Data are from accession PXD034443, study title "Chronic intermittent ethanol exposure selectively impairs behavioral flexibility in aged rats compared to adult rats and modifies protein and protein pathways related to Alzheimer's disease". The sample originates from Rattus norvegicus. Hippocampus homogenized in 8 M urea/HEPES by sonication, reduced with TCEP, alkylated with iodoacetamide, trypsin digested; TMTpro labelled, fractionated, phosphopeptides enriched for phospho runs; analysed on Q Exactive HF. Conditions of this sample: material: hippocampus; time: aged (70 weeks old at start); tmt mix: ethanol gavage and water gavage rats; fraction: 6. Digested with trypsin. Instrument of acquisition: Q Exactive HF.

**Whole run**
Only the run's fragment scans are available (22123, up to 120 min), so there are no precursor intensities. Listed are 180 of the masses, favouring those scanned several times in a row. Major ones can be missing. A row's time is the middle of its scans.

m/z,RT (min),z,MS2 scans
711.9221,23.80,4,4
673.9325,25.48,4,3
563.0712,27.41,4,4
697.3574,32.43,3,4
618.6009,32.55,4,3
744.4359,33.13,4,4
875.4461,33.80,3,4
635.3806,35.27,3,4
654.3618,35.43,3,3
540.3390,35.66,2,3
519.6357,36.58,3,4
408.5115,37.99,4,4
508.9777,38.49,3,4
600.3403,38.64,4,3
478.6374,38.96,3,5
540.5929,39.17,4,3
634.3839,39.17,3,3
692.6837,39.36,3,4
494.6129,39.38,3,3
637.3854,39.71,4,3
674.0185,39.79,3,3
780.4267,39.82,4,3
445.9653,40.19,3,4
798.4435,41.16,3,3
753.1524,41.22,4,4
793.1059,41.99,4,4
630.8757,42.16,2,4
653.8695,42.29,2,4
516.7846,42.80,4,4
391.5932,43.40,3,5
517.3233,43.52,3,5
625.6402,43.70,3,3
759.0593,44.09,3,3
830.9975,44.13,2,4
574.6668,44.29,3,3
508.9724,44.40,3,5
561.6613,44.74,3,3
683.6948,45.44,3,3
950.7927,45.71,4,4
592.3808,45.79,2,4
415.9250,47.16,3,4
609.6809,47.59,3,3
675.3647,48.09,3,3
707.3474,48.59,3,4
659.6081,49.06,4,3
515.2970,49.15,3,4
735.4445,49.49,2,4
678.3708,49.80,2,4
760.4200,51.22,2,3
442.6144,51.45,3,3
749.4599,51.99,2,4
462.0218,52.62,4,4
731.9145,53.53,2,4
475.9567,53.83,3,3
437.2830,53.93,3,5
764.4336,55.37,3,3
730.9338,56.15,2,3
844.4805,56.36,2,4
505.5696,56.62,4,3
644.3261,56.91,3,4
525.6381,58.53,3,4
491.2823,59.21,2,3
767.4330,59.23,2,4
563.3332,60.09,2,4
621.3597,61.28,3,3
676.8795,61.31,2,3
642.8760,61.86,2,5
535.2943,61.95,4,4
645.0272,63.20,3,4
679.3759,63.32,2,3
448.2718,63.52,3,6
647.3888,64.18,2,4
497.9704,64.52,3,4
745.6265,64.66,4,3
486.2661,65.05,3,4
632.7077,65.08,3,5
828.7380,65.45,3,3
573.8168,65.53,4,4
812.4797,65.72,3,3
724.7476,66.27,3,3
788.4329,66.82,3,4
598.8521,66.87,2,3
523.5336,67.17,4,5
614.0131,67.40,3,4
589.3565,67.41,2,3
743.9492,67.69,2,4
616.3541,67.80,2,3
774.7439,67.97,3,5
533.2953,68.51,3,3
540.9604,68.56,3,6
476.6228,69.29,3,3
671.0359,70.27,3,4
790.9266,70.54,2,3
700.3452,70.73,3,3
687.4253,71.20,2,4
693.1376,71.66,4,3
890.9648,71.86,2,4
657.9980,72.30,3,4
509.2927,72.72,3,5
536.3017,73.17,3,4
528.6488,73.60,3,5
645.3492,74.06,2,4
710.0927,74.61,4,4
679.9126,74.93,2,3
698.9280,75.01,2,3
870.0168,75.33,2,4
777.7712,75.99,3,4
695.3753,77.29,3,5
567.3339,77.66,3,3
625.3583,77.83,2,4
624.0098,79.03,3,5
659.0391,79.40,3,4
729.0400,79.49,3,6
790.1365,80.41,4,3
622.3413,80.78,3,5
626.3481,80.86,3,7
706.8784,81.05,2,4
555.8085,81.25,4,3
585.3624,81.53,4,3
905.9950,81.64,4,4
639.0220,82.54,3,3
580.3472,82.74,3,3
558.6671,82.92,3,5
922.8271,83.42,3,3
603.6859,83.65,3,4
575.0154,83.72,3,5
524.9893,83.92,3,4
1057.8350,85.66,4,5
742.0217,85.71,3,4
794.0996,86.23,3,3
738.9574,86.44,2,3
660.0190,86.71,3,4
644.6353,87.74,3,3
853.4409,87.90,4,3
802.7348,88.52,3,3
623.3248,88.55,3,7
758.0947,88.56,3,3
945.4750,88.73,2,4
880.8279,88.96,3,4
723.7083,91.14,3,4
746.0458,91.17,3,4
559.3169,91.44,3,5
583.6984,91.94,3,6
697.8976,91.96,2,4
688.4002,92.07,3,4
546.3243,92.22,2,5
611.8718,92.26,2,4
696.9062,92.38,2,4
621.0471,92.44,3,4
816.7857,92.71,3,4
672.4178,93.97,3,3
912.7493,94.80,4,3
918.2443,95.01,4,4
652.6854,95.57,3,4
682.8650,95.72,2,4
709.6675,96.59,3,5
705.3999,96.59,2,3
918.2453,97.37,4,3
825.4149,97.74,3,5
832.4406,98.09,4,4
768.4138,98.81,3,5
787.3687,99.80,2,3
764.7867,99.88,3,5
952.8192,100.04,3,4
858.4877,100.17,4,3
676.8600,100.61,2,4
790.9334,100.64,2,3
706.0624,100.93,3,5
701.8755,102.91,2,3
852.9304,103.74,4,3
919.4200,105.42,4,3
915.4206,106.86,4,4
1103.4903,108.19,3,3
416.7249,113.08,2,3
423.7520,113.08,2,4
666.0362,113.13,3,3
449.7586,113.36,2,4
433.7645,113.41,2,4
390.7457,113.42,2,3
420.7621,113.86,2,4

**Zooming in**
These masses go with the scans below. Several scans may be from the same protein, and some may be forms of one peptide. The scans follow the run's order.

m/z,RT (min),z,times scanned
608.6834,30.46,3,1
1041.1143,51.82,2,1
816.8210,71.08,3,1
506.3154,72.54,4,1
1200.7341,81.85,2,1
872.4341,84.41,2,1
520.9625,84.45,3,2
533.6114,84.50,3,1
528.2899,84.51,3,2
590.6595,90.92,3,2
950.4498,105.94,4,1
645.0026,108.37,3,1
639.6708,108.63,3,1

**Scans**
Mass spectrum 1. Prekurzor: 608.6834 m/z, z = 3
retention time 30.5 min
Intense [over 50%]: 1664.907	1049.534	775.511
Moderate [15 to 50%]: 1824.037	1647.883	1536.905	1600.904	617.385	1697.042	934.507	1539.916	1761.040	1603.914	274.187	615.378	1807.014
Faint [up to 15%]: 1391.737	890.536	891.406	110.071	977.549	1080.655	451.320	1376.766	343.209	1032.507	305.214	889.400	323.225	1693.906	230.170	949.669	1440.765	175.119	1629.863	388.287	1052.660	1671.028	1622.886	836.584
What each peak is:
451.320  y1+ +K[TMTpro]
775.511  y4+ +PAR
890.536  y5+ +D
934.507  b5+
1049.534  b6+ +D
1032.507  b6-NH3+
1824.037  precursor+
305.214  intact tag
Suggested sequence: [TMTpro]-NFRPDDPARK[TMTpro]
Confidence in the match: fairly high
From: Dynamin-1 (Dnm1, P21575)

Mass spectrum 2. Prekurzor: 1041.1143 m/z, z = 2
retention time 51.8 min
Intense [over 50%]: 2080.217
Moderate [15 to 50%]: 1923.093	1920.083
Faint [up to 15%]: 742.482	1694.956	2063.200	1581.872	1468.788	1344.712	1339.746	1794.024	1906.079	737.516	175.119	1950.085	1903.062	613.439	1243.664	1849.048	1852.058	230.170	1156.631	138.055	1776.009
What each peak is:
175.119  y1+ +R
613.439  y5+
742.482  y6+ +E
1156.631  y10+
1243.664  y11+ +S
1344.712  y12+ +T
737.516  b1+ +[TMTpro]-K[TMTpro]
1339.746  b7+
1468.788  b8+ +E
1581.872  b9+ +I
1694.956  b10+ +L
1794.024  b11+ +V
1776.009  b11-H2O+
Suggested sequence: [TMTpro]-K[TMTpro]TSGNQDEILVIR
Confidence in the match: high
From: Dynamin-1 (Dnm1, P21575)

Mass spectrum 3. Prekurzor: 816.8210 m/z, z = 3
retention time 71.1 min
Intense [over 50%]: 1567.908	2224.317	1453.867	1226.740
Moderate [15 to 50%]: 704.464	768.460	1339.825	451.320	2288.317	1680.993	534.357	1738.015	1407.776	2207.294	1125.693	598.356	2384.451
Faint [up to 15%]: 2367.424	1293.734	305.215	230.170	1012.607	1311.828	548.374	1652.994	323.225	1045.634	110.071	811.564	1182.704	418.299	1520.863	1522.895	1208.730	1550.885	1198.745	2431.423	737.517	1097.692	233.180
What each peak is:
451.320  y1+ +K[TMTpro]
598.356  y2+ +M[Oxidation]
768.460  y4+ +GI
737.517  b1+ +[TMTpro]-K[TMTpro]
1012.607  b3+ +GW[Dioxidation]
1125.693  b4+ +L
1226.740  b5+ +T
1339.825  b6+ +I
1453.867  b7+ +N
1567.908  b8+ +N
1680.993  b9+ +I
1738.015  b10+ +G
534.357  y2-CH4SO+
704.464  y4-CH4SO+
1045.634  y7-CH4SO+
1208.730  b5-H2O+
1550.885  b8-NH3+
1097.692  a4+
1198.745  a5+
1311.828  a6+
1652.994  a9+
305.215  intact tag
Suggested sequence: [TMTpro]-K[TMTpro]GW[Dioxidation]LTINNIGIM[Oxidation]K[TMTpro]
Confidence in the match: fairly high
From: Dynamin-1 (Dnm1, P21575)

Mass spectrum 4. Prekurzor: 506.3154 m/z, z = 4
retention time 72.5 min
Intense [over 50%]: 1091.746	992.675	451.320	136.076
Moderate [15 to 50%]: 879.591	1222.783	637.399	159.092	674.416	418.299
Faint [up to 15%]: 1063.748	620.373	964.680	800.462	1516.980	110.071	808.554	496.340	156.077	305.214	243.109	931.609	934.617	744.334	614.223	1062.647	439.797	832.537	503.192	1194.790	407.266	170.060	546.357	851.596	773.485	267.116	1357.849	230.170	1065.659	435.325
What each peak is:
451.320  y1+ +K[TMTpro]
637.399  y2+ +W
800.462  y3+ +Y
808.554  b2+ +[TMTpro]-K[TMTpro]A
879.591  b3+ +A
992.675  b4+ +L
1091.746  b5+ +V
1222.783  b6+ +M
620.373  y2-NH3+
851.596  a3+
964.680  a4+
1063.748  a5+
1194.790  a6+
136.076  immonium Y
159.092  immonium W
305.214  intact tag
Suggested sequence: [TMTpro]-K[TMTpro]AALVMYWK[TMTpro]
Confidence in the match: high
From: Wolframin ER transmembrane glycoprotein (Wfs1, E9PT53)

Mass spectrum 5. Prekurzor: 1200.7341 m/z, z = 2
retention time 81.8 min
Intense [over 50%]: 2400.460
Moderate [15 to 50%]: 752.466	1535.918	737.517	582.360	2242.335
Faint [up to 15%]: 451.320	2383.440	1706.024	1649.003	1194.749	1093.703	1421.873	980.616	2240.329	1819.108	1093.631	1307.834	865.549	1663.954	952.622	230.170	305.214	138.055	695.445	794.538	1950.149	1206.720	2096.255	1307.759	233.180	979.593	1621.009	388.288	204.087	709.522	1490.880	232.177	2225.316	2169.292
What each peak is:
451.320  y1+ +K[TMTpro]
582.360  y2+ +M
695.445  y3+ +I
752.466  y4+ +G
865.549  y5+ +I
979.593  y6+ +N
1093.631  y7+ +N
1206.720  y8+ +I
1307.759  y9+ +T
1663.954  y12+ +GWL
737.517  b1+ +[TMTpro]-K[TMTpro]
794.538  b2+ +G
980.616  b3+ +W
1093.703  b4+ +L
1194.749  b5+ +T
1307.834  b6+ +I
1421.873  b7+ +N
1535.918  b8+ +N
1649.003  b9+ +I
1706.024  b10+ +G
1819.108  b11+ +I
1950.149  b12+ +M
709.522  a1+
952.622  a3+
1621.009  a9+
2400.460  precursor+
305.214  intact tag
Suggested sequence: [TMTpro]-K[TMTpro]GWLTINNIGIMK[TMTpro]
Confidence in the match: high
From: Dynamin-1 (Dnm1, P21575)

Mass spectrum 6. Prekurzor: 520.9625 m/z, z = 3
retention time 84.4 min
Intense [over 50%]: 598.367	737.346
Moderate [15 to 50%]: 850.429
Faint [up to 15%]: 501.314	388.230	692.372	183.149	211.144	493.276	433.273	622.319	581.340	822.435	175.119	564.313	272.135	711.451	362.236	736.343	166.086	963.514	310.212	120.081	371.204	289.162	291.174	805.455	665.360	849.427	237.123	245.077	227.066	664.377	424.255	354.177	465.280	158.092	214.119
What each peak is:
175.119  y1+ +R
289.162  y2+ +N
388.230  y3+ +V
501.314  y4+ +L
598.367  y5+ +P
711.451  y6+ +I
362.236  b1+ +[TMTpro]-G
493.276  b2+ +M
622.319  b3+ +E
737.346  b4+ +D
850.429  b5+ +L
963.514  b6+ +I
158.092  y1-NH3+
272.135  y2-NH3+
371.204  y3-NH3+
581.340  y5-NH3+
291.174  y5-NH3++
465.280  a2+
822.435  a5+
183.149  int. IP-CO
211.144  int. IP
214.119  int. VN
227.066  int. ED-H2O
245.077  int. ED
310.212  int. PLV
424.255  int. PLVN
Suggested sequence: [TMTpro]-GMEDLIPLVNR
Confidence in the match: high
From: Dynamin-1 (Dnm1, P21575)

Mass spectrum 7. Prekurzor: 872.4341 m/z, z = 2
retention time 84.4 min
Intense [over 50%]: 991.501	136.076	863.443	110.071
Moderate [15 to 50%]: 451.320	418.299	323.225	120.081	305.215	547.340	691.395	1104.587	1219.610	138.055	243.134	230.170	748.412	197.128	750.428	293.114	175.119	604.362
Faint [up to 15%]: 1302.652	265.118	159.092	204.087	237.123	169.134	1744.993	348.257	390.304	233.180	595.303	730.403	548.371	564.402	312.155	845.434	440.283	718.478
What each peak is:
418.299  b1+ +[TMTpro]-I
547.340  b2+ +E
604.362  b3+ +G
691.395  b4+ +S
748.412  b5+ +G
863.443  b6+ +D
991.501  b7+ +Q
1104.587  b8+ +I
1219.610  b9+ +D
243.134  y2-H2O+
730.403  b5-H2O+
845.434  b6-H2O+
1302.652  b10-H2O+
390.304  a1+
237.123  int. TY-CO
265.118  int. TY
293.114  int. YE
136.076  immonium Y
305.215  intact tag
Suggested sequence: [TMTpro]-IEGSGDQIDTYEL
Confidence in the match: high
From: Dynamin-1 (Dnm1, P21575)

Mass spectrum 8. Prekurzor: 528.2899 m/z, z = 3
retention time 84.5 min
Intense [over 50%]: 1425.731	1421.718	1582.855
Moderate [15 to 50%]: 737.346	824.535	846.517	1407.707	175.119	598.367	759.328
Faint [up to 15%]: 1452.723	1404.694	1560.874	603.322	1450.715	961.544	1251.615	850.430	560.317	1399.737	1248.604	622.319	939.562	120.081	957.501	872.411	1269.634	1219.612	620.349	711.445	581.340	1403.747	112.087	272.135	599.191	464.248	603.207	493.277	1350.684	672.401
Compared with scan 6, this peptide measures about 21.98 Da heavier. Shared peaks include scan 6's b2+, b3+, y1+, y5+ and y6+. Shifted by that mass: that scan's b4+ to 759.328, b5+ to 872.411.
What each peak is:
175.119  y1+ +R
598.367  y5+
711.445  y6+ +I
824.535  y7+ +L
961.544  y8+ +D[Cation:Na]
493.277  b2+ +[TMTpro]-GM
622.319  b3+ +E
759.328  b4+ +D[Cation:Na]
872.411  b5+ +L
272.135  y2-NH3+
581.340  y5-NH3+
1582.855  precursor+
112.087  immonium R-NH3
Suggested sequence: [TMTpro]-GMEDLIPLVNR and a sodium ion in place of a proton (+21.982 Da), position not fixed by the fragments
Confidence in the match: fairly high
From: Dynamin-1 (Dnm1, P21575)

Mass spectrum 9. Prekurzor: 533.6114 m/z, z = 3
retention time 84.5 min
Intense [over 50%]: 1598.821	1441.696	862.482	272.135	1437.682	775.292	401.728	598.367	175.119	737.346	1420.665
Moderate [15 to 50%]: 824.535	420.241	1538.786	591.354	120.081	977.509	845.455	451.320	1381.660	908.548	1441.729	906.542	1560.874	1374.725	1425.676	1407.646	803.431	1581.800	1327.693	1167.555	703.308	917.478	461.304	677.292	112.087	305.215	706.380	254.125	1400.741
What each peak is:
175.119  y1+ +R
598.367  y5+
824.535  y7+ +LI
977.509  y8+ +D[Cation:Ca]
775.292  b4+
272.135  y2-NH3+
1598.821  precursor+
112.087  immonium R-NH3
305.215  intact tag
Suggested sequence: [TMTpro]-GMEDLIPLVNR with a calcium ion in place of two protons (+37.947 Da); the site is not settled
Confidence in the match: low
From: Dynamin-1 (Dnm1, P21575), if the peptide is right

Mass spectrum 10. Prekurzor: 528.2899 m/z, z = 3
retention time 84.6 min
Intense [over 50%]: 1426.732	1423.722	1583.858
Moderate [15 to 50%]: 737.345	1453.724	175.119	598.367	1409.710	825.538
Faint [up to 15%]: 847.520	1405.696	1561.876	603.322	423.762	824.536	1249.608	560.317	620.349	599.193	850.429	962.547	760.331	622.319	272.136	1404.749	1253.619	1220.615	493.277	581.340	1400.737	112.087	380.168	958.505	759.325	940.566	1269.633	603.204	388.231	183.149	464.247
What each peak is:
175.119  y1+ +R
388.231  y3+ +VN
598.367  y5+ +PL
824.536  y7+ +LI
493.277  b2+ +[TMTpro]-GM
622.319  b3+ +E
759.325  b4+ +D[Cation:Na]
272.136  y2-NH3+
581.340  y5-NH3+
112.087  immonium R-NH3
Suggested sequence: [TMTpro]-GMEDLIPLVNR and a sodium ion in place of a proton (+21.982 Da), position not fixed by the fragments
Confidence in the match: low
From: Dynamin-1 (Dnm1, P21575), if the peptide is right

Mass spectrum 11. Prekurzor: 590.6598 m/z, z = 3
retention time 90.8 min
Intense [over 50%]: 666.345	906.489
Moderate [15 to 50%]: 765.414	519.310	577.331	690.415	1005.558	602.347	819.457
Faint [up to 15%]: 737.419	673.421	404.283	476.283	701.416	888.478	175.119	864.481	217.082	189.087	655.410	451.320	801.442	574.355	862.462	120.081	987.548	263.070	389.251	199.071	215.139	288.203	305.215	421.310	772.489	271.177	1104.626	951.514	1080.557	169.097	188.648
What each peak is:
175.119  y1+ +R
288.203  y2+ +I
389.251  y3+ +T
476.283  y4+ +S
577.331  y5+ +T
690.415  y6+ +L
819.457  y7+ +E
906.489  y8+ +S
1005.558  y9+ +V
1104.626  y10+ +V
404.283  b1+ +[TMTpro]-V
519.310  b2+ +D
666.345  b3+ +M[Oxidation]
765.414  b4+ +V
864.481  b5+ +V
951.514  b6+ +S
1080.557  b7+ +E
271.177  y2-NH3+
801.442  y7-H2O+
888.478  y8-H2O+
987.548  y9-H2O+
602.347  b3-CH4SO+
701.416  b4-CH4SO+
737.419  a4+
189.087  int. TS
199.071  int. SE-H2O
215.139  int. LT
217.082  int. SE
263.070  int. DM[Oxidation]
305.215  intact tag
Suggested sequence: [TMTpro]-VDM[Oxidation]VVSELTSTIR
Confidence in the match: high
From: Dynamin-1 (Dnm1, P21575)

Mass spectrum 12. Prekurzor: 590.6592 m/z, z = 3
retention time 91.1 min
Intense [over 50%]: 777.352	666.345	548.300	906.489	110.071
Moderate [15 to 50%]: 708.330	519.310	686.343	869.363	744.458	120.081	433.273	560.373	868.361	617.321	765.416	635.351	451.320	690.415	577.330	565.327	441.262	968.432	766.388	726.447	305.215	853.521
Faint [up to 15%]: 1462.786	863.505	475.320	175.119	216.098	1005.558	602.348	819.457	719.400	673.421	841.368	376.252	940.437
Same precursor as scan 11 and at about the same time. The peaks in common include that scan's b3+, b4+, y1+, y5+, y6+, y7+, y8+ and y9+.
What each peak is:
175.119  y1+ +R
577.330  y5+
690.415  y6+ +L
819.457  y7+ +E
906.489  y8+ +S
1005.558  y9+ +V
519.310  b2+ +[TMTpro]-VD
666.345  b3+ +M[Oxidation]
765.416  b4+ +V
602.348  b3-CH4SO+
305.215  intact tag
Suggested sequence: [TMTpro]-VDM[Oxidation]VVSELTSTIR
Confidence in the match: high
From: Dynamin-1 (Dnm1, P21575)

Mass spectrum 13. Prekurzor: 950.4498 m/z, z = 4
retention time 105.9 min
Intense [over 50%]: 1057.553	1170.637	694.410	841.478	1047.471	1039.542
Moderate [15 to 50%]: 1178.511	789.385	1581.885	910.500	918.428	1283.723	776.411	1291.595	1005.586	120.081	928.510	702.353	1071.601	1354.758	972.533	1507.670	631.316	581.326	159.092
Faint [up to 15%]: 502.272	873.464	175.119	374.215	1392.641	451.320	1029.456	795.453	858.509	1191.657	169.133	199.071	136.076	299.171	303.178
What each peak is:
175.119  y1+ +R
303.178  y2+ +Q
374.215  y3+ +A
502.272  y4+ +Q
631.316  y5+ +E
702.353  y6+ +A
789.385  y7+ +S
918.428  y8+ +E
1047.471  y9+ +E
1178.511  y10+ +M
1291.595  y11+ +L
1392.641  y12+ +T
1507.670  y13+ +N[Deamidated]
581.326  b2+ +[TMTpro]-EF
694.410  b3+ +I
841.478  b4+ +F
928.510  b5+ +S
1057.553  b6+ +E
1170.637  b7+ +L
1283.723  b8+ +L
1354.758  b9+ +A
1581.885  b11+ +NL
1029.456  y9-H2O+
910.500  b5-H2O+
1039.542  b6-H2O+
299.171  int. LAN
120.081  immonium F
136.076  immonium Y
Suggested sequence: [TMTpro]-EFIFSELLANLYSC[Carbamidomethyl]GDQN[Deamidated]TLMEESAEQAQR
Confidence in the match: fairly high
From: Dynamin-1 (Dnm1, P21575)

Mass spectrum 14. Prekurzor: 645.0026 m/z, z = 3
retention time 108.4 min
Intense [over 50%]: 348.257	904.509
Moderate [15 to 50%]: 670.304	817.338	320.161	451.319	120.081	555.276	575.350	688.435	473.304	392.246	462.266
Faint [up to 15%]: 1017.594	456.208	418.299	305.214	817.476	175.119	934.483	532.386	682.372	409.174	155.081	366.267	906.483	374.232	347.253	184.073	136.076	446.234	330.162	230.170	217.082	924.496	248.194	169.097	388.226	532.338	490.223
What each peak is:
175.119  y1+ +R
462.266  y4+ +STV
575.350  y5+ +I
688.435  y6+ +L
817.476  y7+ +E
904.509  y8+ +S
1017.594  y9+ +I
456.208  b1+ +[TMTpro]-C[Trioxidation]
555.276  b2+ +V
670.304  b3+ +D
817.338  b4+ +M[Oxidation]
305.214  intact tag
Suggested sequence: [TMTpro]-C[Trioxidation]VDM[Oxidation]VISELISTVR
Confidence in the match: fairly high
From: a variant or close relative of Dynamin-1 (Dnm1, P21575)

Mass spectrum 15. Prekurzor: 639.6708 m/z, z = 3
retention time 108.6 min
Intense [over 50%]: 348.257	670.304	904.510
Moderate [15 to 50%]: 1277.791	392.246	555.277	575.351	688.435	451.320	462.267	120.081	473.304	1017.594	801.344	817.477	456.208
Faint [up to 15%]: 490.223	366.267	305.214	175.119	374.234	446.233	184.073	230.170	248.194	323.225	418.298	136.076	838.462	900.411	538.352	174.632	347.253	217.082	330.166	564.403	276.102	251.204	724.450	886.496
Against scan 14, this peptide measures about 16.00 Da lighter. Recurring here: that scan's b3+, y1+, y4+, y5+, y6+, y7+, y8+ and y9+. Shifted by that mass: that scan's b4+ to 801.344.
What each peak is:
175.119  y1+ +R
462.267  y4+ +STV
575.351  y5+ +I
688.435  y6+ +L
817.477  y7+ +E
904.510  y8+ +S
1017.594  y9+ +I
456.208  b1+ +[TMTpro]-C[Trioxidation]
555.277  b2+ +V
670.304  b3+ +D
801.344  b4+ +M
900.411  b5+ +V
886.496  y8-H2O+
217.082  int. SE
330.166  int. ISE
305.214  intact tag
Suggested sequence: [TMTpro]-C[Trioxidation]VDMVISELISTVR
Confidence in the match: fairly high
From: a variant or close relative of Dynamin-1 (Dnm1, P21575)

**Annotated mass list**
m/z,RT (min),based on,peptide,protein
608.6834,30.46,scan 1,[TMTpro]-NFRPDDPARK[TMTpro],Dnm1
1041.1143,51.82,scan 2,[TMTpro]-K[TMTpro]TSGNQDEILVIR,Dnm1
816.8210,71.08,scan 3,[TMTpro]-K[TMTpro]GW[Dioxidation]LTINNIGIM[Oxidation]K[TMTpro],Dnm1
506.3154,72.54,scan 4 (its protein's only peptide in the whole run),[TMTpro]-K[TMTpro]AALVMYWK[TMTpro],Wfs1 (rests on one peptide)
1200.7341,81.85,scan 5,[TMTpro]-K[TMTpro]GWLTINNIGIMK[TMTpro],Dnm1
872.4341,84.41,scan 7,[TMTpro]-IEGSGDQIDTYEL,Dnm1
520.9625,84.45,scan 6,[TMTpro]-GMEDLIPLVNR,Dnm1
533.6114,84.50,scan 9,"[TMTpro]-GMEDLIPLVNR, carrying a calcium ion in place of two protons (+37.947 Da) at an undetermined site (only a guess)","Dnm1, if the peptide is right"
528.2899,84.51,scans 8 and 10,"[TMTpro]-GMEDLIPLVNR, carrying a sodium ion in place of a proton (+21.982 Da) at an undetermined site",Dnm1
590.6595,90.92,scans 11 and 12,[TMTpro]-VDM[Oxidation]VVSELTSTIR,Dnm1
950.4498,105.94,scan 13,[TMTpro]-EFIFSELLANLYSC[Carbamidomethyl]GDQN[Deamidated]TLMEESAEQAQR,Dnm1
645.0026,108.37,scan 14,[TMTpro]-C[Trioxidation]VDM[Oxidation]VISELISTVR,a variant or close relative of Dnm1
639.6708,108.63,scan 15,[TMTpro]-C[Trioxidation]VDMVISELISTVR,a variant or close relative of Dnm1

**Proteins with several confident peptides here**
- Scans 1, 2, 3, 5, 6, 7, 8, 11, 12, 13, 14 and 15: 8 peptides of Dynamin-1 (Dnm1, P21575) or of its close relatives. Scans 9 and 10 may belong here too.